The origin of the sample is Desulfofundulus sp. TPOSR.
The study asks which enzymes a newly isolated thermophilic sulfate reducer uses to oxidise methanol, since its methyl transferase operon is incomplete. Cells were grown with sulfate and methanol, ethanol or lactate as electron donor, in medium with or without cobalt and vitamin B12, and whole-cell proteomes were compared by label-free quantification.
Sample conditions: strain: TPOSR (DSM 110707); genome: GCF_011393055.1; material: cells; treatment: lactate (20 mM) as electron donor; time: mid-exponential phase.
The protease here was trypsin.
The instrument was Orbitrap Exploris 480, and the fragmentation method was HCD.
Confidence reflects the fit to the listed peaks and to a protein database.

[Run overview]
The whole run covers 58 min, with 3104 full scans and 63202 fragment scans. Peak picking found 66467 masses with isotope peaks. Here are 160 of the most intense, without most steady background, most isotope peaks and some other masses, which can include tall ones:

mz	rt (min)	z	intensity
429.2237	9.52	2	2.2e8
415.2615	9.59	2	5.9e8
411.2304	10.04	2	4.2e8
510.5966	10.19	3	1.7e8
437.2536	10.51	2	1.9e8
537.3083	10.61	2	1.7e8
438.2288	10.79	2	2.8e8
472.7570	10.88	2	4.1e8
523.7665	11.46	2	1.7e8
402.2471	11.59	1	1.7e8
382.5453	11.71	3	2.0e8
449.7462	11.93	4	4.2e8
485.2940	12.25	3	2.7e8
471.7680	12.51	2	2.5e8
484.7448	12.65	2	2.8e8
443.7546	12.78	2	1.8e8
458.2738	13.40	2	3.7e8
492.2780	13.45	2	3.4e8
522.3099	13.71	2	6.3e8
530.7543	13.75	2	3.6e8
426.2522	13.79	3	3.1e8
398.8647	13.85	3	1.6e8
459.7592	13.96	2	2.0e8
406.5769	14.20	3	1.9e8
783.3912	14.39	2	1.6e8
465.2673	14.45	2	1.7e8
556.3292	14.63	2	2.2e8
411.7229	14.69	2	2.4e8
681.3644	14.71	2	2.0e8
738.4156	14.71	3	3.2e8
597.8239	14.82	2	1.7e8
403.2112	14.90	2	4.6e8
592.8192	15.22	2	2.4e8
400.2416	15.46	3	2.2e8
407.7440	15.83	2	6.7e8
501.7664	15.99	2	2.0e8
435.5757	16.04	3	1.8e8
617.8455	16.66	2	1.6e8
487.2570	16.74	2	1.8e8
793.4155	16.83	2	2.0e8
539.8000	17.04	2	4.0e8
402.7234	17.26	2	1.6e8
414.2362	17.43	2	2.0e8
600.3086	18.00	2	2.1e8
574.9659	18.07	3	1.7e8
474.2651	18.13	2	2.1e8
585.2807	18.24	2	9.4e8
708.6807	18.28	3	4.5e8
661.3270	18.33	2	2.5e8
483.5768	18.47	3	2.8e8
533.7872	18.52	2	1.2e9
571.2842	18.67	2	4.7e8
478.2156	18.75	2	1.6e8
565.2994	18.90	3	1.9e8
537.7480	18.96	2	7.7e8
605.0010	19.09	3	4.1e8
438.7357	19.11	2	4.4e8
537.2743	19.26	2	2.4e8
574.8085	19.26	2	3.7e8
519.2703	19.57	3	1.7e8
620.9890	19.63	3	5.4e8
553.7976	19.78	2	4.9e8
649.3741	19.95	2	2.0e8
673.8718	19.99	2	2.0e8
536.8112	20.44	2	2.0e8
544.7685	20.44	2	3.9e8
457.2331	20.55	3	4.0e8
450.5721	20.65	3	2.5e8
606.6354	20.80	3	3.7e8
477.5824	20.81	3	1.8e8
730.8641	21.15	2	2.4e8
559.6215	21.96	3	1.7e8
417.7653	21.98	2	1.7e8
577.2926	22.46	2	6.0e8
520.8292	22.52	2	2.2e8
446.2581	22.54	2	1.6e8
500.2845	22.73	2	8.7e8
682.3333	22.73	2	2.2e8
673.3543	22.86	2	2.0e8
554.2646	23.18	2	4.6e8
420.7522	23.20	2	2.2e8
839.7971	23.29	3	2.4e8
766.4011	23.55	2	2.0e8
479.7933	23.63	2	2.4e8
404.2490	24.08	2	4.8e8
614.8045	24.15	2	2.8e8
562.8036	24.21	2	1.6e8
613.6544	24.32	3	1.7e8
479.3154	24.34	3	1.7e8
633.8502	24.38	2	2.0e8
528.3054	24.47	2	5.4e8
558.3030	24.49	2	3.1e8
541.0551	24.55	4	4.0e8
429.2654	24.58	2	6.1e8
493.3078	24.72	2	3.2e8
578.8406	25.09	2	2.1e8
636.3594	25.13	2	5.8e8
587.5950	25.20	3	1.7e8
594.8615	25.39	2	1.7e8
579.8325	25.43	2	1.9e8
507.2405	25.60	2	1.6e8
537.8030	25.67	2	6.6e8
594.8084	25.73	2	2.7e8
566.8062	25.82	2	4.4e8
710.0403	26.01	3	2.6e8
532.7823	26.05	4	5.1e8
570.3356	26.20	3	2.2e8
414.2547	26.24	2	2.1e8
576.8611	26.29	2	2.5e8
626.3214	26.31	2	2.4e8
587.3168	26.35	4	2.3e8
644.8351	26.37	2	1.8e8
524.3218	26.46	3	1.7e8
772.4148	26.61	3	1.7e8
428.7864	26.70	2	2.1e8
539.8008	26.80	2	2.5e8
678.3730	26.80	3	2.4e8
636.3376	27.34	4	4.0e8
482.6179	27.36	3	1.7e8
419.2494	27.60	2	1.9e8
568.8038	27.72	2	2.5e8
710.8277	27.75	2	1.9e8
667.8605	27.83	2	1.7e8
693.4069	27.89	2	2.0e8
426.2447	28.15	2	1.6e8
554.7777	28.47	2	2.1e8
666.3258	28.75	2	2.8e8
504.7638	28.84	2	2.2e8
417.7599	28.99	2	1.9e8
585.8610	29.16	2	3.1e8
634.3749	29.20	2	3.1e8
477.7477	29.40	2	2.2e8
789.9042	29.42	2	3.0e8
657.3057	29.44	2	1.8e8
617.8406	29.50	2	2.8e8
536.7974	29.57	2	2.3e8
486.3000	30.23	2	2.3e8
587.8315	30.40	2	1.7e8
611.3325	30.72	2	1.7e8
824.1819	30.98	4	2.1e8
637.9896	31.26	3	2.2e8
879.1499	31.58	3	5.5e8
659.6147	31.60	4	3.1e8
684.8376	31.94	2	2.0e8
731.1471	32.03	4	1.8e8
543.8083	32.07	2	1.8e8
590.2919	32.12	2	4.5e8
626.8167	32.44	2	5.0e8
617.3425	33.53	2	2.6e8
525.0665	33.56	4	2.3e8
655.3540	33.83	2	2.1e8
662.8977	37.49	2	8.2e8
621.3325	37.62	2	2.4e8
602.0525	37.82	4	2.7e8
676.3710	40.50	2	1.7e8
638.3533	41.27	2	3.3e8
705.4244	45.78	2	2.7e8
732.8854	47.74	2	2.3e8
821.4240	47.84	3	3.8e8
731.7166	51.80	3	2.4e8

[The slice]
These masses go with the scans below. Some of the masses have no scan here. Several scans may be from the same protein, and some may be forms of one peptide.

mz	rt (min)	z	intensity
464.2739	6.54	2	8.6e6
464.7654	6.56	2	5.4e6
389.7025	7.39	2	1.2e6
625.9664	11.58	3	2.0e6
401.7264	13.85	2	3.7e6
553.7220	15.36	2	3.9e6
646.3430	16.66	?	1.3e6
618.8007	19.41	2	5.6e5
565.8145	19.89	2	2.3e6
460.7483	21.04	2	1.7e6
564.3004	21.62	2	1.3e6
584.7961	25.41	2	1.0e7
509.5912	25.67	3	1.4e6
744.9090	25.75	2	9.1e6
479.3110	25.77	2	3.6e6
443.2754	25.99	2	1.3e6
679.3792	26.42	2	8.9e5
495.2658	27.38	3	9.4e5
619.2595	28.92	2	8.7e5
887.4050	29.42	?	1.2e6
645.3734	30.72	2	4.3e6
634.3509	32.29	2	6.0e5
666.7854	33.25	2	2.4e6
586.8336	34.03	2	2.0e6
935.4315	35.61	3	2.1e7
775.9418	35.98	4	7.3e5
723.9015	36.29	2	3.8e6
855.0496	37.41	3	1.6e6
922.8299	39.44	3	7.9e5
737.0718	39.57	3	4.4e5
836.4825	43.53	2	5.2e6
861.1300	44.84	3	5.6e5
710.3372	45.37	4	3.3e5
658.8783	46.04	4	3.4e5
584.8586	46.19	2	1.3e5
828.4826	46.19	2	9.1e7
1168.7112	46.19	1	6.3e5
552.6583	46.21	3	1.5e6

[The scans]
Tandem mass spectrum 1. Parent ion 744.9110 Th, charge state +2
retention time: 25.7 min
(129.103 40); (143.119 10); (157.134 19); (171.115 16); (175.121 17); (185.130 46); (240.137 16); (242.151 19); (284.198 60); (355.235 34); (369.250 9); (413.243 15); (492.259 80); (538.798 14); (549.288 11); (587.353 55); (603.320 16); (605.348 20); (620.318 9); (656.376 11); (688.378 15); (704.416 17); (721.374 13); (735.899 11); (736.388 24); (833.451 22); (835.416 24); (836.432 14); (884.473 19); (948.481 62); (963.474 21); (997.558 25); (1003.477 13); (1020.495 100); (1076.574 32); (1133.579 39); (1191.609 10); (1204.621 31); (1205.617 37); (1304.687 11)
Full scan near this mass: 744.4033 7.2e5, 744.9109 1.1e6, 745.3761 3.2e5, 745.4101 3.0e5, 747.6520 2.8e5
Assigned peaks: 175.121: y1 +R | 492.259: y4 +PYG | 605.348: y5 +I | 704.416: y6 +V | 833.451: y7 +E | 948.481: y8 +D | 1076.574: y9 +K | 538.798: y9++ | 1205.617: y10 +E | 603.320: y10++ | 688.378: y12++ +GL | 171.115: b2 +LG | 284.198: b3 +L | 413.243: b4 +E | 656.376: b6 +KD | 884.473: b8 +EV | 997.558: b9 +I | 143.119: a2 | 735.899: prec-H2O++ | 736.388: prec-NH3++
Best match: LGLEKDEVIPYGR
ID confidence: near certain
Could also be: none
Another precursor seems to contribute: IAVALGQNTAGMSVR, 2+, precursor 744.41. Ions: 185.130: b2 | 355.235: b4 | 549.288: y5 | 620.318: y6 | 721.374: y7 | 835.416: y8 | 963.474: y9 | 1020.495: y10 | 1133.579: y11 | 1204.621: y12

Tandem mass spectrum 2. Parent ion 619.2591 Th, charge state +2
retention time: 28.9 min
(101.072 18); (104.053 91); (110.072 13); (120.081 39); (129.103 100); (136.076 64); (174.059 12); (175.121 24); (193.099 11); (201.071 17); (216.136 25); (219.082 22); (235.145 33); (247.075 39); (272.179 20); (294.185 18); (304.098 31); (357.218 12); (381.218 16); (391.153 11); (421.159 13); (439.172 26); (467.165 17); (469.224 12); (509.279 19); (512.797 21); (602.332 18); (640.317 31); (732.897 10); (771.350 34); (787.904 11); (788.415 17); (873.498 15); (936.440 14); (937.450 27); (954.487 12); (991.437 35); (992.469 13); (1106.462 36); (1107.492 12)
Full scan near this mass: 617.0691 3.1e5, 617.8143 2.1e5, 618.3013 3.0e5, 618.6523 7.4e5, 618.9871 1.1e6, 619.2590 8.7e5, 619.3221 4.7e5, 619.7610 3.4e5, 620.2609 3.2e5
Assigned peaks: 294.185: y2 +KF | 381.218: y3 +S | 509.279: y4 +Q | 640.317: y5 +M | 771.350: y6 +M | 991.437: y8 +GY | 1106.462: y9 +D | 247.075: b2 +MD | 304.098: b3 +G | 467.165: b4 +Y | 219.082: a2 | 216.136: SK internal | 391.153: MMQ internal | 101.072: imm(Q) | 104.053: imm(M) | 120.081: imm(F) | 136.076: imm(Y)
Best match: MDGYMMQSKF
ID confidence: near certain
Could also be: none

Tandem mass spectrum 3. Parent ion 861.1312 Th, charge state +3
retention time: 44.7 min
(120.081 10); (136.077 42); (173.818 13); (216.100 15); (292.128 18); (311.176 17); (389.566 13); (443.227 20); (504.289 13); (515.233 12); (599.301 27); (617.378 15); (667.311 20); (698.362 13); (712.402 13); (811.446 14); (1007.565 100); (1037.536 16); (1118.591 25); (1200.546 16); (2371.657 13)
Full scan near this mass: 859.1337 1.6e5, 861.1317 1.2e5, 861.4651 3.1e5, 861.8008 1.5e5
Assigned peaks: 599.301: y6 | 698.362: y7 +V | 811.446: y8 +L | 1007.565: y10 +PV | 504.289: y10++ | 216.100: b2 +NT | 443.227: b4 +IN | 1118.591: y11-NH3 | 311.176: b3-H2O | 292.128: YQ internal | 617.378: PVLVHA internal | 120.081: imm(F) | 136.077: imm(Y)
Best match: NTINPTLISTVEYQPVLVHAGPFA
ID confidence: very likely
Could also be: none

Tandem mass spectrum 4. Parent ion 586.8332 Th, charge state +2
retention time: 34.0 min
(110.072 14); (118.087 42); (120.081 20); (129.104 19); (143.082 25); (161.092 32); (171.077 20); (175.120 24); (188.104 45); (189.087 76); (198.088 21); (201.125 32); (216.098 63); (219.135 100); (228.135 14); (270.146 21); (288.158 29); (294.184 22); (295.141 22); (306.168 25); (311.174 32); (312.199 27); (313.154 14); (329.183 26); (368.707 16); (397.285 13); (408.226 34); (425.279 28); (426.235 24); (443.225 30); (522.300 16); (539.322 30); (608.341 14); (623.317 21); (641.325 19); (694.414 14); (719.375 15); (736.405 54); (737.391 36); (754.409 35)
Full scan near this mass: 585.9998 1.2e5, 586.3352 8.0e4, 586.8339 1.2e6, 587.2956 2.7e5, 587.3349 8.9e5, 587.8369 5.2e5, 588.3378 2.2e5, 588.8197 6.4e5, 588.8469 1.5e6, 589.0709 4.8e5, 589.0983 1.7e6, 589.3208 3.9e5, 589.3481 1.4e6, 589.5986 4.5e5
Assigned peaks: 118.087: y1 +V | 219.135: y2 +T | 306.168: y3 +S | 216.098: b2 +NT | 329.183: b3 +I | 443.225: b4 +N | 641.325: b6 +PT | 754.409: b7 +L | 201.125: y2-H2O | 288.158: y3-H2O | 198.088: b2-H2O | 311.174: b3-H2O | 623.317: b6-H2O | 736.405: b7-H2O | 737.391: b7-NH3 | 188.104: a2 | 161.092: ST-CO internal | 171.077: ST-H2O internal | 189.087: ST internal | 228.135: IN internal | 425.279: PTLI internal | 426.235: TINP internal
Best match: NTINPTLISTV
ID confidence: near certain
Could also be: none

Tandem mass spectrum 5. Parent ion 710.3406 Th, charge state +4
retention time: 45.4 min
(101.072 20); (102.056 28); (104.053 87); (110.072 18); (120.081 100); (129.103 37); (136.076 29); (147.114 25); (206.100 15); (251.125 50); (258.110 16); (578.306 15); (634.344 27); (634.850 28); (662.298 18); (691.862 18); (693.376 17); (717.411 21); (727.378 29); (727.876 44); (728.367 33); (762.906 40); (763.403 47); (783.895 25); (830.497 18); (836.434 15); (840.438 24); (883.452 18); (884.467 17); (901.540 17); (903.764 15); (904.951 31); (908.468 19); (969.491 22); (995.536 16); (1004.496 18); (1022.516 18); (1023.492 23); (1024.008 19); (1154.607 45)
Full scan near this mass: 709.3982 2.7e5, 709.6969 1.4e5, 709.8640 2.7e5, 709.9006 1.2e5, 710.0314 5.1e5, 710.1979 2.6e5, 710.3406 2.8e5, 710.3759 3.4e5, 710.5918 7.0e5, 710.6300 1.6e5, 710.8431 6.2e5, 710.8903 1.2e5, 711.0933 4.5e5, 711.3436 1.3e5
Assigned peaks: 147.114: y1 +K | 693.376: y5 | 1154.607: y9 | 634.344: y10++ +I | 691.862: y11++ +D | 727.378: y12++ +A | 762.906: y13++ +A | 836.434: y14++ +F | 908.468: y16++ +SG | 1023.492: y18++ +TE | 129.103: y1-H2O | 251.125: a2 | 258.110: AAD internal | 102.056: imm(E) | 104.053: imm(M) | 110.072: imm(H) | 120.081: imm(F) | 136.076: imm(Y) | 634.850: y10++ 13C | 727.876: y12++ 13C | 763.403: y13++ 13C
Best match: MFDYHVTESGFAADIGFEKFWNVK
ID confidence: very likely
Could also be: none

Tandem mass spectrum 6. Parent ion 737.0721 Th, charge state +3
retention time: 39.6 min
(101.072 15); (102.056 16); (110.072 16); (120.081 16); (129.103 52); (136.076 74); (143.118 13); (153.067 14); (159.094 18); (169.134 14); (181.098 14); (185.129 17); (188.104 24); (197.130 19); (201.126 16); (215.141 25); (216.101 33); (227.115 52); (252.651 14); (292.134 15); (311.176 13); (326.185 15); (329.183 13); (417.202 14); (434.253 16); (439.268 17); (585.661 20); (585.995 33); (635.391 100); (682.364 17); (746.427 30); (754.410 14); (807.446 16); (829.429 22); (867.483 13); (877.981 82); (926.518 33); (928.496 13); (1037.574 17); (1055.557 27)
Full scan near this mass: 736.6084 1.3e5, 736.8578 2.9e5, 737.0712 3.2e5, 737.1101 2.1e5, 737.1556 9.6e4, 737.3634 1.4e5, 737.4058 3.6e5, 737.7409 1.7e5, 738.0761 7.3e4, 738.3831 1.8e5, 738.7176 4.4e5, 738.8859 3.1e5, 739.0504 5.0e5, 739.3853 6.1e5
Against scan 3, this peptide measures about 372.18 Da lighter. Shared peaks include scan 3's b2. Shifted by that mass: that scan's y7 to 326.185 (y3 here), y8 to 439.268 (y4 here), y10 to 635.391 (y6 here).
Assigned peaks: 227.115: y2 +HA | 326.185: y3 +V | 439.268: y4 +L | 635.391: y6 +PV | 926.518: y8 +YQ | 216.101: b2 +NT | 329.183: b3 +I | 754.410: b7 | 867.483: b8 +I | 1055.557: b10 +ST | 746.427: y7-NH3 | 311.176: b3-H2O | 1037.574: b10-H2O | 188.104: a2 | 169.134: PV-CO internal | 197.130: PV internal | 201.126: IS internal | 215.141: TI internal | 417.202: STVE internal | 101.072: imm(Q) | 102.056: imm(E) | 110.072: imm(H) | 136.076: imm(Y)
Best match: NTINPTLISTVEYQPVLVHA
ID confidence: near certain
Could also be: none

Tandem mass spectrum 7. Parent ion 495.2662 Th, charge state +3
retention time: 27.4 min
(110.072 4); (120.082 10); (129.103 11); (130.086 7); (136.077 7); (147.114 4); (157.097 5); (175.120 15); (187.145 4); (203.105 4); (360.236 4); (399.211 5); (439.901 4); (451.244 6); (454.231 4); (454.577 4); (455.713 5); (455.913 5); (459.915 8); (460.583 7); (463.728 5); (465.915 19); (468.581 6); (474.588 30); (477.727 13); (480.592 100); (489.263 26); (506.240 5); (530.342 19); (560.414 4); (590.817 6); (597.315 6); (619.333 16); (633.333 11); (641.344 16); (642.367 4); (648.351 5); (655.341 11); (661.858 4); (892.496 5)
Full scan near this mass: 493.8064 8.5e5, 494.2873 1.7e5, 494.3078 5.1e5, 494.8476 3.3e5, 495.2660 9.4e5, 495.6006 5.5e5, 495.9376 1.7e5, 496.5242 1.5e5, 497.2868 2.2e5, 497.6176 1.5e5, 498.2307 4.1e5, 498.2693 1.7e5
Assigned peaks: 175.120: y1 +R | 360.236: y3 +GK | 530.342: y5 +GL | 590.817: y11++ | 641.344: y12++ +T | 203.105: b2 +TT | 655.341: b13++ | 489.263: prec-H2O+++
Best match: TTTTIGLVEGLGKR and a calcium ion in place of two protons (+37.947 Da), position not fixed by the fragments
ID confidence: toss-up
Could also be: none

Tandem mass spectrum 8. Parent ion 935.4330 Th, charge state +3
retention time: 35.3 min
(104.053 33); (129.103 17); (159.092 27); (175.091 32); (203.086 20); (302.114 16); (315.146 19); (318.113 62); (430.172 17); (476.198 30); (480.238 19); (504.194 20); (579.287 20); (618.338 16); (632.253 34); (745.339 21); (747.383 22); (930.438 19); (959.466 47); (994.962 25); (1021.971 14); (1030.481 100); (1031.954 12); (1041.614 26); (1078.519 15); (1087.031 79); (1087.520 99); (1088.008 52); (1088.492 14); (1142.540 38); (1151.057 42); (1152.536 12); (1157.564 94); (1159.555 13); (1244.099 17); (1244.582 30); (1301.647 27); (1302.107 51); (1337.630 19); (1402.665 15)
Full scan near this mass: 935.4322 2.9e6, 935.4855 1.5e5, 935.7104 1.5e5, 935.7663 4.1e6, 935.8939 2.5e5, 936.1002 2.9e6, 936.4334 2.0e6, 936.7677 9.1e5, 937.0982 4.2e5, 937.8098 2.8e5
Assigned peaks: 959.466: y7 | 480.238: y7++ | 1157.564: y9 +PT | 579.287: y9++ | 1402.665: y11 +NM | 930.438: y15++ | 994.962: y16++ +E | 1030.481: y17++ +A | 1087.031: y18++ +I | 1151.057: y19++ +Q | 1244.099: y20++ +W | 203.086: b2 +MA | 318.113: b3 +D | 504.194: b4 +W | 632.253: b5 +Q | 745.339: b6 +I | 1021.971: y17-NH3++ | 1078.519: y18-NH3++ | 1142.540: y19-NH3++ | 175.091: a2 | 476.198: a4 | 302.114: DW internal | 315.146: WQ internal | 430.172: DWQ internal | 104.053: imm(M) | 159.092: imm(W)
Best match: MADWQIAEEAEKNMPTP[Oxidation]GE[Methyl]WRER
ID confidence: long shot
Could also be: MADWQIAEEAEKNMPTPGE[Methyl]W[Oxidation]RER - long shot
Same sequence; the site is what is uncertain.

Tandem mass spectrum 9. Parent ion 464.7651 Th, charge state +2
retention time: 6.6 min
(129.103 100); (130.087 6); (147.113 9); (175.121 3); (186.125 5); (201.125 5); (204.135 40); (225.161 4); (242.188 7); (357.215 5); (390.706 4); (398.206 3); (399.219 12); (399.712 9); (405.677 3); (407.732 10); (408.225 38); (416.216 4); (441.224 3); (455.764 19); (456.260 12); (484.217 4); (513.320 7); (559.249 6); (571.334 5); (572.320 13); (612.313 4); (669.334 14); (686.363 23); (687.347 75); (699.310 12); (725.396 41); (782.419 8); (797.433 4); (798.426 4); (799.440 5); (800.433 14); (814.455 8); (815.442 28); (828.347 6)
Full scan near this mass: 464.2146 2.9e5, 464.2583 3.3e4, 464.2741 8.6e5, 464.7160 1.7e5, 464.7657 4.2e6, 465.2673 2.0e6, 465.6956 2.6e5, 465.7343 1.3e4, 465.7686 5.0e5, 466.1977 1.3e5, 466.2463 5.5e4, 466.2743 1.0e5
Assigned peaks: 147.113: y1 +K | 204.135: y2 +G | 416.216: y4 +PN[Deamidated] | 572.320: y5 +R | 687.347: y6 +D | 815.442: y7 +K | 408.225: y7++ | 242.188: b2 +LK | 357.215: b3 +D | 513.320: b4 +R | 725.396: b6 +PN[Deamidated] | 782.419: b7 +G | 129.103: y1-H2O | 130.087: y1-NH3 | 186.125: y2-H2O | 398.206: y4-H2O | 669.334: y6-H2O | 797.433: y7-H2O | 399.219: y7-H2O++ | 399.712: y7-NH3++ | 225.161: b2-NH3 | 455.764: prec-H2O++ | 484.217: DRPN[Deamidated] internal
Best match: LKDRPN[Deamidated]GK
ID confidence: near certain
Could also be: none

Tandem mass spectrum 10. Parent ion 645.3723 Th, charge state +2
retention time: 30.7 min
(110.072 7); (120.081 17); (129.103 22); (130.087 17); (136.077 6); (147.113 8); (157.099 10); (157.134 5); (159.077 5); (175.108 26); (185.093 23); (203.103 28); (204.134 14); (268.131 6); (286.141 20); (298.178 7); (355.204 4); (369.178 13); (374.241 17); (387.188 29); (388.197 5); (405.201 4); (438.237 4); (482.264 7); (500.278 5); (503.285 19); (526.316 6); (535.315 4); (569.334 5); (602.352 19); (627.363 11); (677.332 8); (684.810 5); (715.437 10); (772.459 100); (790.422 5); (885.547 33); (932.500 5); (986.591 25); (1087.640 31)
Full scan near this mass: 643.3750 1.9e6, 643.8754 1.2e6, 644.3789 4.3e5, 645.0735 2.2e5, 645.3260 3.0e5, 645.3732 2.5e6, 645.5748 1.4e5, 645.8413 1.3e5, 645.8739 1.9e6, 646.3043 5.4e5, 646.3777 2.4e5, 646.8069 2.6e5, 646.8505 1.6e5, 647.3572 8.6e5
Assigned peaks: 147.113: y1 +K | 204.134: y2 +G | 374.241: y4 +GL | 503.285: y5 +E | 602.352: y6 +V | 715.437: y7 +L | 772.459: y8 +G | 885.547: y9 +I | 986.591: y10 +T | 1087.640: y11 +T | 203.103: b2 +TT | 405.201: b4 +TT | 129.103: y1-H2O | 130.087: y1-NH3 | 535.315: y11-H2O++ | 185.093: b2-H2O | 286.141: b3-H2O | 387.188: b4-H2O | 500.278: b5-H2O | 175.108: a2
Best match: TTTTIGLVEGLGK
ID confidence: near certain
Could also be: none

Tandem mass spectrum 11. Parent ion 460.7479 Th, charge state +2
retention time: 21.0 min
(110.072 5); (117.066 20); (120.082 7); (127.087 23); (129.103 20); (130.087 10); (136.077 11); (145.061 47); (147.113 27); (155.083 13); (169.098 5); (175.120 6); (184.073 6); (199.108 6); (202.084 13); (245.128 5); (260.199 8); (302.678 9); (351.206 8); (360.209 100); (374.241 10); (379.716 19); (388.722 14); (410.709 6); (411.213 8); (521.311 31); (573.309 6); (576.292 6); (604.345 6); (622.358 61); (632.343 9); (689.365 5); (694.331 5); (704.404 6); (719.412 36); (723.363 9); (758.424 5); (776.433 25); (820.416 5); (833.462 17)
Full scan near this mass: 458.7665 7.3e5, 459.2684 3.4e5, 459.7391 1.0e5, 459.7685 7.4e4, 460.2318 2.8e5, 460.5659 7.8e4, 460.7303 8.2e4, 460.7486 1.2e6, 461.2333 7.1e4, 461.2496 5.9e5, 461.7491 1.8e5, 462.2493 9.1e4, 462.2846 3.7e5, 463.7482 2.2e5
Assigned peaks: 147.113: y1 +K | 260.199: y2 +I | 374.241: y3 +N | 521.311: y4 +F | 622.358: y5 +T | 719.412: y6 +P | 360.209: y6++ | 776.433: y7 +G | 388.722: y7++ | 833.462: y8 +G | 145.061: b2 +SG | 202.084: b3 +G | 129.103: y1-H2O | 130.087: y1-NH3 | 604.345: y5-H2O | 302.678: y5-H2O++ | 351.206: y6-H2O++ | 758.424: y7-H2O | 379.716: y7-H2O++ | 184.073: b3-H2O | 117.066: a2 | 127.087: GP-CO internal | 155.083: GP internal | 199.108: PT internal | 573.309: PTFNI internal | 120.082: imm(F)
Best match: SGGPTFNIK
ID confidence: near certain
Could also be: none

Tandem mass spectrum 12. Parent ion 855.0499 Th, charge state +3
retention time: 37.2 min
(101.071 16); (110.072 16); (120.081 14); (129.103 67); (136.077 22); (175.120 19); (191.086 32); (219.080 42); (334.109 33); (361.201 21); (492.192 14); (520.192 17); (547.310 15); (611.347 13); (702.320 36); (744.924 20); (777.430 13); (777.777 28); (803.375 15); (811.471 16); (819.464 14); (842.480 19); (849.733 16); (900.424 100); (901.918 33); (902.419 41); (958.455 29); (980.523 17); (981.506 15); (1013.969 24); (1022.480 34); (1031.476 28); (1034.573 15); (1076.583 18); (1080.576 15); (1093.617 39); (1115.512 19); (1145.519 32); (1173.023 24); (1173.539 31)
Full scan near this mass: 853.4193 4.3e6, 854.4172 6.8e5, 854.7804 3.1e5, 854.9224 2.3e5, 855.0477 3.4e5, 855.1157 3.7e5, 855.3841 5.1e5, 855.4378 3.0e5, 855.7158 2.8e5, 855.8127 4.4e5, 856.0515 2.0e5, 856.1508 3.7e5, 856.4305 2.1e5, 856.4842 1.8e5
Assigned peaks: 175.120: y1 +R | 361.201: y2 +W | 901.918: y15++ | 958.455: y16++ +I | 1022.480: y17++ +Q | 1115.512: y18++ +W | 1173.023: y19++ +D | 219.080: b2 +M[Oxidation]A | 334.109: b3 +D | 520.192: b4 +W | 1013.969: y17-NH3++ | 191.086: a2 | 492.192: a4 | 101.071: imm(Q) | 902.419: y15++ 13C
Best match: M[Oxidation]ADWQIAEEAEK[Acetyl]NM[Oxidation]PTPGEWR
ID confidence: likely
Could also be: none

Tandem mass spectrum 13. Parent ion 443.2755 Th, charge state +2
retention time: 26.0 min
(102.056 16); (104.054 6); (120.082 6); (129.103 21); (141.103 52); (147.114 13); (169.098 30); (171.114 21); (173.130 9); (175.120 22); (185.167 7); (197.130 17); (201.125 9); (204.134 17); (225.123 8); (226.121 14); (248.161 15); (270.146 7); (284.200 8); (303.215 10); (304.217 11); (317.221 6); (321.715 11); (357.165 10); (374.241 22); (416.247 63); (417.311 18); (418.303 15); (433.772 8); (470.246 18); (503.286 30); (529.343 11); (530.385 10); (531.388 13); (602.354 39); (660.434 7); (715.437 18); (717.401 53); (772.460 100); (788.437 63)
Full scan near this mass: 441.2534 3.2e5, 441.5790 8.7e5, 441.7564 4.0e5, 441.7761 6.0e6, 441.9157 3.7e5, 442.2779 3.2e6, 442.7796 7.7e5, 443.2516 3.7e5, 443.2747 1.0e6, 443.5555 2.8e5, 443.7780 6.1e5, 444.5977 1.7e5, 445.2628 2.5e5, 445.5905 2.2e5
Compared with scan 10, the neutral mass is about 404.19 Da lighter. Recurring here: scan 10's y1, y2, y4, y5, y6, y7 and y8.
Assigned peaks: 147.114: y1 +K | 204.134: y2 +G | 317.221: y3 +L | 374.241: y4 +G | 503.286: y5 +E | 602.354: y6 +V | 715.437: y7 +L | 772.460: y8 +G | 171.114: b2 +IG | 284.200: b3 +L | 129.103: y1-H2O | 102.056: imm(E)
Best match: IGLVEGLGK
ID confidence: near certain
Could also be: none

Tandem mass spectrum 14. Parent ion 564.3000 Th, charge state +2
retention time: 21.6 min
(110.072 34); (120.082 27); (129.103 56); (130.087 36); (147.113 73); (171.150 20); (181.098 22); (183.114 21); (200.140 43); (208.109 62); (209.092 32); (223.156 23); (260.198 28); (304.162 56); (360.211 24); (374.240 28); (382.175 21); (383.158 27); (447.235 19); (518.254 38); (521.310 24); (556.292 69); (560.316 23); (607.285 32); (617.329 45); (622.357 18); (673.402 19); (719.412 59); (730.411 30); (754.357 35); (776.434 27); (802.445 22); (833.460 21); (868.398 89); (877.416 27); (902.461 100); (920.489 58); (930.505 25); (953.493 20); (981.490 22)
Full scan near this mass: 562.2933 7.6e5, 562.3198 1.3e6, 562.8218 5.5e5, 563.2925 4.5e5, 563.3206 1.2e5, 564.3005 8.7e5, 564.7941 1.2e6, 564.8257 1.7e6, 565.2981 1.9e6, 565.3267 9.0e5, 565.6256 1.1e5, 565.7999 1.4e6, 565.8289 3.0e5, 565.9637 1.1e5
Relative to scan 11, the neutral mass is about 207.10 Da heavier. The peaks in common include scan 11's y2, y3, y4, y5, y6, y6++, y7 and y8.
Assigned peaks: 147.113: y1 +K | 260.198: y2 +I | 374.240: y3 +N | 521.310: y4 +F | 622.357: y5 +T | 719.412: y6 +P | 360.211: y6++ | 776.434: y7 +G | 833.460: y8 +G | 607.285: b7 | 754.357: b8 +F | 868.398: b9 +N | 981.490: b10 +I | 129.103: y1-H2O | 130.087: y1-NH3 | 208.109: b2-H2O | 209.092: b2-NH3 | 953.493: a10 | 120.082: imm(F)
Best match: QPS[Dehydrated]GGPTFNIK
ID confidence: likely
Could also be: none

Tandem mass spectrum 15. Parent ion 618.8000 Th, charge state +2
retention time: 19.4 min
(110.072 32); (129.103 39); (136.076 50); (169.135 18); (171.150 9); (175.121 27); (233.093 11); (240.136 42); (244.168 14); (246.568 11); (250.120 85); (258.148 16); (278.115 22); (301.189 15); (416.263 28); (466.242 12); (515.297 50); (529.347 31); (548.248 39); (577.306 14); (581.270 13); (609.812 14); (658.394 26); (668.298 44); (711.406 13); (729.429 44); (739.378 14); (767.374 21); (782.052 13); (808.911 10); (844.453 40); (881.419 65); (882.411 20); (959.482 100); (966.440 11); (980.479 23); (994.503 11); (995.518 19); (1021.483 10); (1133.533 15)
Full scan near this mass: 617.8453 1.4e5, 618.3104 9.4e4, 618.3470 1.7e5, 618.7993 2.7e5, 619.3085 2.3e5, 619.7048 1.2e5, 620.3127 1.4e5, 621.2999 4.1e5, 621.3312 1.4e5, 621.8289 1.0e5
Assigned peaks: 175.121: y1 +R | 416.263: y3 +AK[Acetyl] | 529.347: y4 +L | 658.394: y5 +E | 729.429: y6 +A | 844.453: y7 +D | 959.482: y8 +D | 278.115: b2 +NY | 250.120: a2 | 136.076: imm(Y)
Best match: NYDDAELAK[Acetyl]R
ID confidence: near certain
Could also be: none
Another precursor seems to contribute: GTVVNVSDGYAR, 2+, precursor 619.32. Ions: 258.148: b3 | 466.242: y4 | 581.270: y5 | 668.298: y6 | 767.374: y7 | 881.419: y8 | 980.479: y9

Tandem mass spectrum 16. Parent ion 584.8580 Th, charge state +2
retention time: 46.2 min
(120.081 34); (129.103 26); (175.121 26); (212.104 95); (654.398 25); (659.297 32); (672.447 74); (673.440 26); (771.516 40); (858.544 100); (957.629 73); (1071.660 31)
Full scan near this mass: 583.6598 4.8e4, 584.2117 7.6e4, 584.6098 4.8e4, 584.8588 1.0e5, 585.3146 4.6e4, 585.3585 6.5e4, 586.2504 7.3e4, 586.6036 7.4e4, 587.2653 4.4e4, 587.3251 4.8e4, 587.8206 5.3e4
Assigned peaks: 175.121: y1 +R | 672.447: y6 | 771.516: y7 +V | 858.544: y8 +S | 1071.660: y10 +NV | 212.104: b2 +PN
Best match: PNVSVIVATIR
ID confidence: near certain
Could also be: none

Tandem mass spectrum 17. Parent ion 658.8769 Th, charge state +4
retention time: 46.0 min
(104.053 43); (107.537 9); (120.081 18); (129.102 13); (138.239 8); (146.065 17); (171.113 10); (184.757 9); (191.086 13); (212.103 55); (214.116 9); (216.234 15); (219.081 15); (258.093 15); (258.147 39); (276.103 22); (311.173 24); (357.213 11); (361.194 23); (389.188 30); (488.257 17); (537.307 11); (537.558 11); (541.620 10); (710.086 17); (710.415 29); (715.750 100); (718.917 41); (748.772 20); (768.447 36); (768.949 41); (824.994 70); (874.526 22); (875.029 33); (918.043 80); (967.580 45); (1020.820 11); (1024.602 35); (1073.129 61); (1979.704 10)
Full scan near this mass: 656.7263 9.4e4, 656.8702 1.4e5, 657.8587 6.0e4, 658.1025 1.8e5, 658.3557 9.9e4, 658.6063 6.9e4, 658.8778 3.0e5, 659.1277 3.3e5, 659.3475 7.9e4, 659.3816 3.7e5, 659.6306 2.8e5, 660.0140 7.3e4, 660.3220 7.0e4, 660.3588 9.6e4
Assigned peaks: 718.917: y14++ | 768.447: y15++ +V | 824.994: y16++ +I | 874.526: y17++ +V | 918.043: y18++ +S | 967.580: y19++ +V | 1024.602: y20++ +N | 1073.129: y21++ +P | 715.750: y21+++ | 748.772: y22+++ +V | 219.081: b2 +MS | 276.103: b3 +G | 389.188: b4 +L | 488.257: b5 +V | 129.102: y1-H2O | 258.093: b3-H2O | 191.086: a2 | 361.194: a4 | 171.113: GL internal | 212.103: PN internal | 258.147: SGL internal | 311.173: VPN internal | 357.213: SGLV internal | 104.053: imm(M) | 768.949: y15++ 13C | 875.029: y17++ 13C
Best match: MSGLVPNVSVIVATIRALKMHGGGPK
ID confidence: very likely
Could also be: none

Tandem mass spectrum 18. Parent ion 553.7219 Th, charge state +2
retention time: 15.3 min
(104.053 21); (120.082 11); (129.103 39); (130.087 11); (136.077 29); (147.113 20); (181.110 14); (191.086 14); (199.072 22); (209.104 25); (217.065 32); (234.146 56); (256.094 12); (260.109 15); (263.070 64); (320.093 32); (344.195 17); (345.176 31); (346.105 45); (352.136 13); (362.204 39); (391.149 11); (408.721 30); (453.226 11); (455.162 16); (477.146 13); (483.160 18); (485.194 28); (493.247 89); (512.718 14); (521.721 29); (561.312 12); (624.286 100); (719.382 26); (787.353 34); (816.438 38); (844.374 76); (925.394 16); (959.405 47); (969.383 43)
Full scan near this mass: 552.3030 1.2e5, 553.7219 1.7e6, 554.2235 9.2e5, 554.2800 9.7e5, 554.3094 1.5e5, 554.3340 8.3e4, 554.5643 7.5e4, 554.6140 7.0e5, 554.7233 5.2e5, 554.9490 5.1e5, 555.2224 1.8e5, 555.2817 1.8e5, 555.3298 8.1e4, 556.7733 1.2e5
Assigned peaks: 147.113: y1 +K | 234.146: y2 +S | 362.204: y3 +Q | 493.247: y4 +M | 624.286: y5 +M | 787.353: y6 +Y | 844.374: y7 +G | 959.405: y8 +D | 263.070: b2 +M[Oxidation]D | 320.093: b3 +G | 483.160: b4 +Y | 129.103: y1-H2O | 130.087: y1-NH3 | 344.195: y3-H2O | 345.176: y3-NH3 | 199.072: b2-CH4SO | 256.094: b3-CH4SO | 455.162: a4 | 521.721: prec-CH4SO++ | 260.109: MQ internal | 352.136: GYM internal | 391.149: MMQ internal | 104.053: imm(M) | 136.077: imm(Y)
Best match: M[Oxidation]DGYMMQSK
ID confidence: near certain
Could also be: none

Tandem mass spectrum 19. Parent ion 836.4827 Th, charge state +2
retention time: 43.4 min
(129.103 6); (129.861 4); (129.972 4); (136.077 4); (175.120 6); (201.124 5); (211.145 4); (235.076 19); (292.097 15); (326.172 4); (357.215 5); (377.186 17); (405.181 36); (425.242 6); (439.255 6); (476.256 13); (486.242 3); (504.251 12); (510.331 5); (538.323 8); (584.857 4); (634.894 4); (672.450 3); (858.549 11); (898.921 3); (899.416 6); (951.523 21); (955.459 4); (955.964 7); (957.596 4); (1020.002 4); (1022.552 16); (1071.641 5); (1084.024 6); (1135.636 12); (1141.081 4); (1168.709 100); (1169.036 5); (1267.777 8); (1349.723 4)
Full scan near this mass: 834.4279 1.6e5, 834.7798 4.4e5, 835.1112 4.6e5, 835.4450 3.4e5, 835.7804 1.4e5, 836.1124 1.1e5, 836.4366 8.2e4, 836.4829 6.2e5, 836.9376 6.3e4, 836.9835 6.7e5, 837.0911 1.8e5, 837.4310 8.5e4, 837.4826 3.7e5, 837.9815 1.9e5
Against scan 16, the neutral mass is about 503.25 Da heavier. Recurring here: that scan's y1, y6, y8 and y10.
Assigned peaks: 175.120: y1 +R | 672.450: y6 | 858.549: y8 +SV | 1071.641: y10 +NV | 1168.709: y11 +P | 584.857: y11++ | 1267.777: y12 +V | 235.076: b2 +M[Oxidation]S | 292.097: b3 +G | 405.181: b4 +L | 504.251: b5 +V | 486.242: b5-H2O | 377.186: a4 | 476.256: a5 | 357.215: SGLV internal
Best match: M[Oxidation]SGLVPNVSVIVATIR
ID confidence: near certain
Could also be: none

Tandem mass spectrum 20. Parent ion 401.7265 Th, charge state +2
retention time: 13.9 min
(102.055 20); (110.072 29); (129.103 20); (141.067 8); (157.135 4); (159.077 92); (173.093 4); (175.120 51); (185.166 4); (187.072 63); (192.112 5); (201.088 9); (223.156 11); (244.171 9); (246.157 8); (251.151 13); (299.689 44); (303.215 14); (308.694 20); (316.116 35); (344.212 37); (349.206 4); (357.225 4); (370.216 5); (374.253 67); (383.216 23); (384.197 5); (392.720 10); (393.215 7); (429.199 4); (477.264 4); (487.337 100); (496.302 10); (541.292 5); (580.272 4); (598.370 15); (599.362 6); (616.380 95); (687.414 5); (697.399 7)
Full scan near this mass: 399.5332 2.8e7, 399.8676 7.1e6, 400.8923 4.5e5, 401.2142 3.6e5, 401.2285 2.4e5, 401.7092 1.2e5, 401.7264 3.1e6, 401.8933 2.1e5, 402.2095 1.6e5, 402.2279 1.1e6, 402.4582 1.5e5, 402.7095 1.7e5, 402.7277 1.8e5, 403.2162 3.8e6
Assigned peaks: 175.120: y1 +R | 303.215: y2 +K | 374.253: y3 +A | 487.337: y4 +L | 244.171: y4++ | 616.380: y5 +E | 308.694: y5++ | 687.414: y6 +A | 344.212: y6++ | 187.072: b2 +DA | 316.116: b3 +E | 429.199: b4 +L | 357.225: y3-NH3 | 598.370: y5-H2O | 299.689: y5-H2O++ | 159.077: a2 | 392.720: prec-H2O++ | 393.215: prec-NH3++ | 173.093: AE-CO internal | 201.088: AE internal | 102.055: imm(E)
Best match: DAELAKR
ID confidence: near certain
Could also be: none

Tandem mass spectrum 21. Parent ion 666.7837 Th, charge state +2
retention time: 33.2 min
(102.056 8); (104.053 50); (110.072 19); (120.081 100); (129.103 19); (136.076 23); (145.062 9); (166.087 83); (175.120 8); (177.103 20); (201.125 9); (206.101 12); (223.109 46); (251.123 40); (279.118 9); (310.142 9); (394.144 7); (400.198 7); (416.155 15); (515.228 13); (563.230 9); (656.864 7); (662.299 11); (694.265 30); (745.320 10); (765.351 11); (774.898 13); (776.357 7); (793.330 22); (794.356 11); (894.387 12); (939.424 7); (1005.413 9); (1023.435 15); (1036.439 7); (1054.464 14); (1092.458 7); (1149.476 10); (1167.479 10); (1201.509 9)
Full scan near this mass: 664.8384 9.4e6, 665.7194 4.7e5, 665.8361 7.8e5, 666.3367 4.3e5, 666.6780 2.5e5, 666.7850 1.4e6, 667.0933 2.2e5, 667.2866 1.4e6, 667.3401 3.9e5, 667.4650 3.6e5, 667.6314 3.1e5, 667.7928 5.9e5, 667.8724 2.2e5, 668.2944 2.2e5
Assigned peaks: 166.087: y1 +F | 223.109: y2 +G | 310.142: y3 +S | 776.357: y7 | 939.424: y8 +Y | 1054.464: y9 +D | 1201.509: y10 +F | 279.118: b2 +MF | 394.144: b3 +D | 694.265: b5 +YH | 793.330: b6 +V | 894.387: b7 +T | 1023.435: b8 +E | 1167.479: b10 +SG | 1036.439: y9-H2O | 1005.413: b8-H2O | 1092.458: b9-H2O | 1149.476: b10-H2O | 251.123: a2 | 145.062: SG internal | 201.125: VT internal | 400.198: YHV internal | 416.155: DYH internal | 515.228: DYHV internal | 563.230: FDYH internal | 102.056: imm(E) | 104.053: imm(M) | 110.072: imm(H) | 120.081: imm(F) | 136.076: imm(Y)
Best match: MFDYHVTESGF
ID confidence: near certain
Could also be: none

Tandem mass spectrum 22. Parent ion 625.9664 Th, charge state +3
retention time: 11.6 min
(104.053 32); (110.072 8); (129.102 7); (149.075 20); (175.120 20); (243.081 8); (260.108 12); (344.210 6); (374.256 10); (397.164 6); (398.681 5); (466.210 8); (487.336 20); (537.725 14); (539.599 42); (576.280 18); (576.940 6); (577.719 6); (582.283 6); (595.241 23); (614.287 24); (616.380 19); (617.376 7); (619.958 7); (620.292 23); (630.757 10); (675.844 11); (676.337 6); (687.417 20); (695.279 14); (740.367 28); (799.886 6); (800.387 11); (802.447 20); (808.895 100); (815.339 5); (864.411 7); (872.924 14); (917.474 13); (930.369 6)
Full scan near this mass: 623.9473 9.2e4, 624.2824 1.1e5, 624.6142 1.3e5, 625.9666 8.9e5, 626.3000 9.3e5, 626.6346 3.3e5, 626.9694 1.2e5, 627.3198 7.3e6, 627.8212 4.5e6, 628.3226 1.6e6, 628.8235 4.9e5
Relative to scan 20, this peptide measures about 1073.44 Da heavier. The peaks in common include that scan's y1, y3, y4, y5, y6 and y6++.
Assigned peaks: 175.120: y1 +R | 374.256: y3 +AK | 487.336: y4 +L | 616.380: y5 +E | 687.417: y6 +A | 344.210: y6++ | 802.447: y7 +D | 917.474: y8 +D | 675.844: y11++ +RNY | 740.367: y12++ +E | 808.895: y13++ +H | 539.599: y13+++ | 872.924: y14++ +Q | 582.283: y14+++ | 260.108: b2 +MQ | 397.164: b3 +H | 398.681: b6++ +ERN | 537.725: b8++ +YD | 595.241: b9++ +D | 630.757: b10++ +A | 695.279: b11++ +E | 799.886: y13-H2O++ | 800.387: y13-NH3++ | 864.411: y14-NH3++ | 243.081: b2-NH3 | 619.958: prec-H2O+++ | 620.292: prec-NH3+++ | 104.053: imm(M) | 110.072: imm(H)
Best match: MQHERNYDDAELAKR
ID confidence: near certain
Could also be: none

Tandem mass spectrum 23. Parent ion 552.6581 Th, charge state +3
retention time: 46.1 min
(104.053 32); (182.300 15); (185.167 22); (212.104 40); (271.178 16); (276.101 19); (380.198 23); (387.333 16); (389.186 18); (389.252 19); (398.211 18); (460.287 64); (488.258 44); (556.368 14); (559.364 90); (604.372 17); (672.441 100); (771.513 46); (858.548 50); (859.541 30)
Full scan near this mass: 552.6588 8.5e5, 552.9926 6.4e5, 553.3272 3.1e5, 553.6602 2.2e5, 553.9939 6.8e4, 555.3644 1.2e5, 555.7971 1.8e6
Relative to scan 19, the neutral mass is about 16.00 Da lighter. The peaks in common include scan 19's y6 and y8. Shifted by that mass: that scan's b3 to 276.101, b4 to 389.186, b5 to 488.258.
Assigned peaks: 389.252: y3 +TIR | 460.287: y4 +A | 559.364: y5 +V | 672.441: y6 +I | 771.513: y7 +V | 858.548: y8 +S | 276.101: b3 +MSG | 389.186: b4 +L | 488.258: b5 +V | 271.178: y2-NH3 | 212.104: PN internal | 104.053: imm(M)
Best match: MSGLVPNVSVIVATIR
ID confidence: near certain
Could also be: none

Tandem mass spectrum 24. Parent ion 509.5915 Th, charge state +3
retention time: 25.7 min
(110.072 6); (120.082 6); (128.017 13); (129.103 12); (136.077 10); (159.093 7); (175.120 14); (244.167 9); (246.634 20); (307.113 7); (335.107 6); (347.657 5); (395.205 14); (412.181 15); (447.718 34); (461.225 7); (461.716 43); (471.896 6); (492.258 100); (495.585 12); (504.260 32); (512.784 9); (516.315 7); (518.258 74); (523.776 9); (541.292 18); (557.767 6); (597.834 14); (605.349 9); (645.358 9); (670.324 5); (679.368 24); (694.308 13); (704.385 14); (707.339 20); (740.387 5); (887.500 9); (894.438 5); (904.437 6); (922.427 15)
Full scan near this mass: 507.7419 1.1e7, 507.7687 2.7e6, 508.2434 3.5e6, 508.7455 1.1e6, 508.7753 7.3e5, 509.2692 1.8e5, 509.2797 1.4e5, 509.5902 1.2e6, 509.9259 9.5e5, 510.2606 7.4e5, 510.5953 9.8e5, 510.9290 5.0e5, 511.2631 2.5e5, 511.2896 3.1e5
Compared with scan 1, the neutral mass is about 37.95 Da heavier. Shared peaks include that scan's y1, y4 and y5. Moved by the same mass, divided by the ion's charge: that scan's b6 to 694.308, b8 to 922.427, y9++ to 557.767, y12++ to 707.339.
Assigned peaks: 175.120: y1 +R | 395.205: y3 +YG | 492.258: y4 +P | 246.634: y4++ | 605.349: y5 +I | 557.767: y9++ | 707.339: y12++ +GLE | 471.896: y12+++ | 694.308: b6 | 347.657: b6++ | 412.181: b7++ +E | 922.427: b8 +V | 461.716: b8++ | 518.258: b9++ +I | 670.324: y11-NH3++ | 136.077: imm(Y)
Best match: LGLEKDEVIPYGR with a calcium ion in place of two protons (+37.947 Da) (unlocalised)
ID confidence: very likely
Could also be: none

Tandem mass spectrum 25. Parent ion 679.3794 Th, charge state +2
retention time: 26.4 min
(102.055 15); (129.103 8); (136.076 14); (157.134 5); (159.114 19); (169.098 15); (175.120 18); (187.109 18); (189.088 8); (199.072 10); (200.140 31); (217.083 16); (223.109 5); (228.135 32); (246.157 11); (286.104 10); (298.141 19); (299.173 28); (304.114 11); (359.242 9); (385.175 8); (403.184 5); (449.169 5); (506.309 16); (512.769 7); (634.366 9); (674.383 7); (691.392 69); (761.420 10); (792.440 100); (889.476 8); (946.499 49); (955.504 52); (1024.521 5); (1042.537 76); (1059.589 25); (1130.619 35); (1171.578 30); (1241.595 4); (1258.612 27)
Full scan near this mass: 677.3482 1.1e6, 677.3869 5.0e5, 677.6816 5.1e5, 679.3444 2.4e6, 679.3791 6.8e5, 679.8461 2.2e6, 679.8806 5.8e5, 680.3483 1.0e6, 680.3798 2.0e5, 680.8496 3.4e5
Assigned peaks: 175.120: y1 +R | 674.383: y6 | 761.420: y7 +S | 889.476: y8 +Q | 946.499: y9 +G | 1059.589: y10 +I | 1130.619: y11 +A | 228.135: b2 +NI | 299.173: b3 +A | 200.140: a2
Best match: NIAIGQSSIIADR
ID confidence: near certain
Could also be: none

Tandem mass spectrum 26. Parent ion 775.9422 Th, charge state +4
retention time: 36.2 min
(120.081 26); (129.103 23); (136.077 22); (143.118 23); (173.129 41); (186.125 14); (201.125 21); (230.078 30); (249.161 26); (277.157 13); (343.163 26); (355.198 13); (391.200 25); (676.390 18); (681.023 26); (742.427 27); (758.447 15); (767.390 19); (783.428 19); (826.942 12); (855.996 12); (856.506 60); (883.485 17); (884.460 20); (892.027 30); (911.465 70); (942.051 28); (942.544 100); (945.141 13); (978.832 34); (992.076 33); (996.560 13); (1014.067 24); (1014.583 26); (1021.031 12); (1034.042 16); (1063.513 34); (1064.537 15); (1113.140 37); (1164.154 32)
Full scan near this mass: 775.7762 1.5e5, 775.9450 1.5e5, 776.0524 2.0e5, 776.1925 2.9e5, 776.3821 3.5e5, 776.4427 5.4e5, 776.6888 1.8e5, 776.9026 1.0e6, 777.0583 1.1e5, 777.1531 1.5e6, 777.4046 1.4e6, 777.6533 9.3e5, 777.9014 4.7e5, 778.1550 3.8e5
Assigned peaks: 758.447: y7 | 1014.067: y20++ | 676.390: y20+++ | 1113.140: y22++ +PT | 742.427: y22+++ | 277.157: b2 +YI | 391.200: b3 +N | 249.161: a2 | 136.077: imm(Y)
Best match: YINVTAITPTPLGEGKTTTTIGLVEGLGKR
ID confidence: toss-up
Could also be: none

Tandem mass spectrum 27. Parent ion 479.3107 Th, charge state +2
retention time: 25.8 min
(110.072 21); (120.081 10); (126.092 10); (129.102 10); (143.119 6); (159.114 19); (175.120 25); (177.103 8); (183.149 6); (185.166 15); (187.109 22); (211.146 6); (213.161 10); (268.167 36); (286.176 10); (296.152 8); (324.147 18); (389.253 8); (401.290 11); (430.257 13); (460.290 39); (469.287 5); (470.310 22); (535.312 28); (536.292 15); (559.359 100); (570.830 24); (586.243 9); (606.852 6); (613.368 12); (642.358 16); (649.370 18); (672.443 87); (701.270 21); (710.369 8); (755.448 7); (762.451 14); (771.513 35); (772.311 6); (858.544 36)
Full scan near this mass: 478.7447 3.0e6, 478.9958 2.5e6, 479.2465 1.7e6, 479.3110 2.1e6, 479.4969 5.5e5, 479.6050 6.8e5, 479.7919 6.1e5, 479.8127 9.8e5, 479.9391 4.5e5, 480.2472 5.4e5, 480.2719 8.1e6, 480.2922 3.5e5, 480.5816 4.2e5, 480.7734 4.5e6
Against scan 16, the neutral mass is about 211.09 Da lighter. Recurring here: scan 16's y1, y6, y7 and y8.
Assigned peaks: 175.120: y1 +R | 389.253: y3 +TI | 460.290: y4 +A | 559.359: y5 +V | 672.443: y6 +I | 771.513: y7 +V | 858.544: y8 +S | 187.109: b2 +VS | 286.176: b3 +V | 268.167: b3-H2O | 159.114: a2 | 470.310: prec-H2O++ | 185.166: VI-CO internal | 213.161: VI internal
Best match: VSVIVATIR
ID confidence: near certain
Could also be: none

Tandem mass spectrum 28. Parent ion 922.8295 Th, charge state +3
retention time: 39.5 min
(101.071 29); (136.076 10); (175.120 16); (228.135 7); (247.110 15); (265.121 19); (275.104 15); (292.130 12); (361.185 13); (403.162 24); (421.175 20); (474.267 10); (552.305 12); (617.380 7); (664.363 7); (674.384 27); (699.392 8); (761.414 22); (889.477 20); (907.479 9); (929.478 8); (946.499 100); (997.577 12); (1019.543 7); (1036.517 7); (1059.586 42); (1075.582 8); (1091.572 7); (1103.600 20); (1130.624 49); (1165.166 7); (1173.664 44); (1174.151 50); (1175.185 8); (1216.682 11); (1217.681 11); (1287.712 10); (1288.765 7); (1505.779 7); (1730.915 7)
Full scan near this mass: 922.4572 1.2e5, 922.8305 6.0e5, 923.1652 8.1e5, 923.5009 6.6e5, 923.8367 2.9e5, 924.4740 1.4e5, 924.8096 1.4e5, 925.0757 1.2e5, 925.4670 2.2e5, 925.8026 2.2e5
Relative to scan 25, this peptide measures about 1408.72 Da heavier. Recurring here: that scan's y1, y6, y7, y8, y9, y10 and y11.
Assigned peaks: 175.120: y1 +R | 361.185: y3 +AD | 474.267: y4 +I | 674.384: y6 +SI | 761.414: y7 +S | 889.477: y8 +Q | 946.499: y9 +G | 1059.586: y10 +I | 1130.624: y11 +A | 1075.582: y21++ | 1173.664: y23++ +PV | 421.175: b3 +EYQ | 929.478: y9-NH3 | 275.104: b2-H2O | 403.162: b3-H2O | 1019.543: b9-H2O | 1505.779: b14-H2O | 265.121: a2 | 228.135: NI internal | 292.130: YQ internal | 617.380: PVLVHA internal | 101.071: imm(Q) | 136.076: imm(Y)
Best match: EYQPVLVHAGPFANIAIGQSSIIADR
ID confidence: very likely
Could also be: none

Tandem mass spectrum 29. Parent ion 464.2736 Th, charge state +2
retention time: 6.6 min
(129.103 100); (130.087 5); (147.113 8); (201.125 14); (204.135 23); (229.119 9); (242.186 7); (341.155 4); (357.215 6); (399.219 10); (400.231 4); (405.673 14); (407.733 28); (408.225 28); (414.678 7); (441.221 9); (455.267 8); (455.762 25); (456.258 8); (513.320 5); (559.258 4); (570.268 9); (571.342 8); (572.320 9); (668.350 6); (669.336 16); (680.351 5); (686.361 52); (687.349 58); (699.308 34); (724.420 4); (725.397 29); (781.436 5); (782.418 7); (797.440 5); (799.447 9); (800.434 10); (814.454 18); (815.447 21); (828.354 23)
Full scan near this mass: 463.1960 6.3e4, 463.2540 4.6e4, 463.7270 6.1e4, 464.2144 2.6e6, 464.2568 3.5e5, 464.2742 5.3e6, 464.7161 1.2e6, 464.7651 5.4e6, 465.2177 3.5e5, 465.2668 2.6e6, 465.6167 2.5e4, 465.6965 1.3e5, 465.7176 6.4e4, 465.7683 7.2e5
Relative to scan 9, the neutral mass is about 0.98 Da lighter. Recurring here: scan 9's b2, b3, b4, y1 and y2. Moved by the same mass: that scan's b6 to 724.420, b7 to 781.436, y5 to 571.342, y6 to 686.361, y7 to 814.454.
Assigned peaks: 147.113: y1 +K | 204.135: y2 +G | 571.342: y5 +RPN | 686.361: y6 +D | 814.454: y7 +K | 407.733: y7++ | 242.186: b2 +LK | 357.215: b3 +D | 513.320: b4 +R | 724.420: b6 +PN | 781.436: b7 +G | 129.103: y1-H2O | 130.087: y1-NH3 | 668.350: y6-H2O | 669.336: y6-NH3 | 797.440: y7-NH3 | 399.219: y7-NH3++ | 455.267: prec-H2O++ | 455.762: prec-NH3++ | 400.231: KDR internal
Best match: LKDRPNGK
ID confidence: near certain
Could also be: none

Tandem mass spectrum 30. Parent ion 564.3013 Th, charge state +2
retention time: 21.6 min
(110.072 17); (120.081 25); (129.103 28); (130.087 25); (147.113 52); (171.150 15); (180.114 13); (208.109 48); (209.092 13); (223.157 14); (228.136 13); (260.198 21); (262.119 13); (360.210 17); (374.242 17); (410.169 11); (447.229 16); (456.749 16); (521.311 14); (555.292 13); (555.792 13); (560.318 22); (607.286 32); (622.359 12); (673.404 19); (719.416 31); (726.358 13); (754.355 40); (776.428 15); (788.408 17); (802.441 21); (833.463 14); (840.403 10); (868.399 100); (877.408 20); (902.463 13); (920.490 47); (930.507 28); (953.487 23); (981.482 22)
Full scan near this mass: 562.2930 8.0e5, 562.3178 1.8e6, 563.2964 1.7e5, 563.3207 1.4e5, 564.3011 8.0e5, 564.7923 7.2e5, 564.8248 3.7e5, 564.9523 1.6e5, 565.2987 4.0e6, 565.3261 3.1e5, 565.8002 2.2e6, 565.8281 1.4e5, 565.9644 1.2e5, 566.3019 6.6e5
Assigned peaks: 147.113: y1 +K | 260.198: y2 +I | 374.242: y3 +N | 521.311: y4 +F | 622.359: y5 +T | 719.416: y6 +P | 360.210: y6++ | 776.428: y7 +G | 833.463: y8 +G | 607.286: b7 | 754.355: b8 +F | 868.399: b9 +N | 981.482: b10 +I | 129.103: y1-H2O | 130.087: y1-NH3 | 208.109: b2-H2O | 209.092: b2-NH3 | 726.358: a8 | 840.403: a9 | 953.487: a10 | 555.292: prec-H2O++ | 228.136: NI internal | 262.119: FN internal | 120.081: imm(F) | 555.792: prec-H2O++ 13C
Best match: QPS[Dehydrated]GGPTFNIK
ID confidence: toss-up
Could also be: none

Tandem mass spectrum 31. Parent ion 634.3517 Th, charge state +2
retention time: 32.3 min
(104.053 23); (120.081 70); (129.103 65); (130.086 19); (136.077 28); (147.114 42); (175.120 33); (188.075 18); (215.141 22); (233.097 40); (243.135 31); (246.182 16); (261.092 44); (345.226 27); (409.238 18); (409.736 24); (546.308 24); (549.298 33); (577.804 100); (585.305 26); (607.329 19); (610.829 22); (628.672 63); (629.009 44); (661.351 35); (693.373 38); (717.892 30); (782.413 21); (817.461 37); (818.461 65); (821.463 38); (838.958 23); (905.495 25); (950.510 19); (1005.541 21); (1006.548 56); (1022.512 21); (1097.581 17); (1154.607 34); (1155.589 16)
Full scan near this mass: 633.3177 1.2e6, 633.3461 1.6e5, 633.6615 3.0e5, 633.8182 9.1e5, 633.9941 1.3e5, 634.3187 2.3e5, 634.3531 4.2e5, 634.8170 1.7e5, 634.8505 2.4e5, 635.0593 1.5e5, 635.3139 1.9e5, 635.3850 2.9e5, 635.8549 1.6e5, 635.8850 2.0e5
Relative to scan 5, the neutral mass is about 1570.64 Da lighter. Recurring here: that scan's y1, y5 and y9.
Assigned peaks: 147.114: y1 +K | 246.182: y2 +V | 546.308: y4 +WN | 693.373: y5 +F | 821.463: y6 +K | 950.510: y7 +E | 1097.581: y8 +F | 549.298: y8++ | 1154.607: y9 +G | 577.804: y9++ | 1022.512: b8 | 129.103: y1-H2O | 130.086: y1-NH3 | 120.081: imm(F)
Best match: IGFEKFWNVK
ID confidence: near certain
Could also be: none

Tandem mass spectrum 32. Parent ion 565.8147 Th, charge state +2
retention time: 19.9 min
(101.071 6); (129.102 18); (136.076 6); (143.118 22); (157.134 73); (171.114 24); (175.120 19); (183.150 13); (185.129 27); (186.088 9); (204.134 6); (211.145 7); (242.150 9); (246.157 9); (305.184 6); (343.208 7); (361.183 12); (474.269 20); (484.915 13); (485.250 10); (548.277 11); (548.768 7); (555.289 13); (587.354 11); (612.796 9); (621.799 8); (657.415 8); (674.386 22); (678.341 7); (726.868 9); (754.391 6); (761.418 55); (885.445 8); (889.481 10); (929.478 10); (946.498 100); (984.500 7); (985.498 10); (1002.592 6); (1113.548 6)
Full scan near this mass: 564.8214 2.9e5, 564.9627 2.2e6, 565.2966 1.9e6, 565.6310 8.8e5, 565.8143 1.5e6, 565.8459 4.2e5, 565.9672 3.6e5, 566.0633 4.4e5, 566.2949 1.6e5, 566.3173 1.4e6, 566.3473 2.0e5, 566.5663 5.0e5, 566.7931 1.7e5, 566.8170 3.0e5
Against scan 25, this peptide measures about 227.13 Da lighter. The peaks in common include that scan's y1, y6, y7, y8 and y9.
Assigned peaks: 175.120: y1 +R | 361.183: y3 +AD | 474.269: y4 +I | 587.354: y5 +I | 674.386: y6 +S | 761.418: y7 +S | 889.481: y8 +Q | 946.498: y9 +G | 185.129: b2 +AI | 242.150: b3 +G | 929.478: y9-NH3 | 157.134: a2 | 143.118: IG-CO internal | 171.114: IG internal | 186.088: GQ internal | 101.071: imm(Q)
Best match: AIGQSSIIADR
ID confidence: near certain
Could also be: none

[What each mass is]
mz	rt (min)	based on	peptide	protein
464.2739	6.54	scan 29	LKDRPNGK	fhs
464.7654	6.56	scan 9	LKDRPN[Deamidated]GK	fhs
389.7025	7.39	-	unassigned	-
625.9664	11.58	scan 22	MQHERNYDDAELAKR	fhs
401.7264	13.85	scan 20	DAELAKR	fhs
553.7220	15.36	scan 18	M[Oxidation]DGYMMQSK	fhs
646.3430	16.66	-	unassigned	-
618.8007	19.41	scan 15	NYDDAELAK[Acetyl]R	fhs
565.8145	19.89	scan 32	AIGQSSIIADR	fhs
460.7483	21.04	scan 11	SGGPTFNIK	fhs
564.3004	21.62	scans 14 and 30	QPS[Dehydrated]GGPTFNIK (uncertain)	fhs, if the peptide is right
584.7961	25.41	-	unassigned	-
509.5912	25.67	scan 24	LGLEKDEVIPYGR, carrying a calcium ion in place of two protons (+37.947 Da) at an undetermined site	a variant or close relative of fhs
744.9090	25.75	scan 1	LGLEKDEVIPYGR	a variant or close relative of fhs
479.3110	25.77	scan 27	VSVIVATIR	fhs
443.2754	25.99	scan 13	IGLVEGLGK	fhs
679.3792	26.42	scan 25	NIAIGQSSIIADR	fhs
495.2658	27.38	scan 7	TTTTIGLVEGLGKR, carrying a calcium ion in place of two protons (+37.947 Da) at an undetermined site (only a guess)	fhs, if the peptide is right
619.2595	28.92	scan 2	MDGYMMQSKF	fhs
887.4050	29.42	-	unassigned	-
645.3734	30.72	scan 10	TTTTIGLVEGLGK	fhs
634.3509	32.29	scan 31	IGFEKFWNVK	fhs
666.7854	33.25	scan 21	MFDYHVTESGF	fhs
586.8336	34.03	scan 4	NTINPTLISTV	fhs
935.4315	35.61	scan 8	MADWQIAEEAEKNMPTP[Oxidation]GE[Methyl]WRER (only a guess)	fhs, if the peptide is right
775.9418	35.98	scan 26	YINVTAITPTPLGEGKTTTTIGLVEGLGKR (uncertain)	fhs, if the peptide is right
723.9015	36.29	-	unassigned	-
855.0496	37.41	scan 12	M[Oxidation]ADWQIAEEAEK[Acetyl]NM[Oxidation]PTPGEWR (uncertain)	fhs, if the peptide is right
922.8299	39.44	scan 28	EYQPVLVHAGPFANIAIGQSSIIADR	fhs
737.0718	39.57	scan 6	NTINPTLISTVEYQPVLVHA	fhs
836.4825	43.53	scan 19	M[Oxidation]SGLVPNVSVIVATIR	fhs
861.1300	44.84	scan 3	NTINPTLISTVEYQPVLVHAGPFA	fhs
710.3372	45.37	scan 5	MFDYHVTESGFAADIGFEKFWNVK	fhs
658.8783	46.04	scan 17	MSGLVPNVSVIVATIRALKMHGGGPK	fhs
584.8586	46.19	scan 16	PNVSVIVATIR	fhs
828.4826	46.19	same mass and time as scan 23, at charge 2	MSGLVPNVSVIVATIR	fhs
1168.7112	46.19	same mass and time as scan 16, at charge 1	PNVSVIVATIR	fhs
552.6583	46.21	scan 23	MSGLVPNVSVIVATIR	fhs

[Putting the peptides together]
- Scans 1, 2, 3, 4, 5, 6, 9, 10, 11, 13, 15, 16, 17, 18, 19, 20, 21, 22, 23, 24, 25, 27, 28, 29, 31 and 32: 23 peptides of Formate--tetrahydrofolate ligase (fhs, A0A1M6DXT7, Desulfofundulus thermosubterraneus) or of its close relatives. Scans 7, 8, 12, 14, 26 and 30 may belong here too.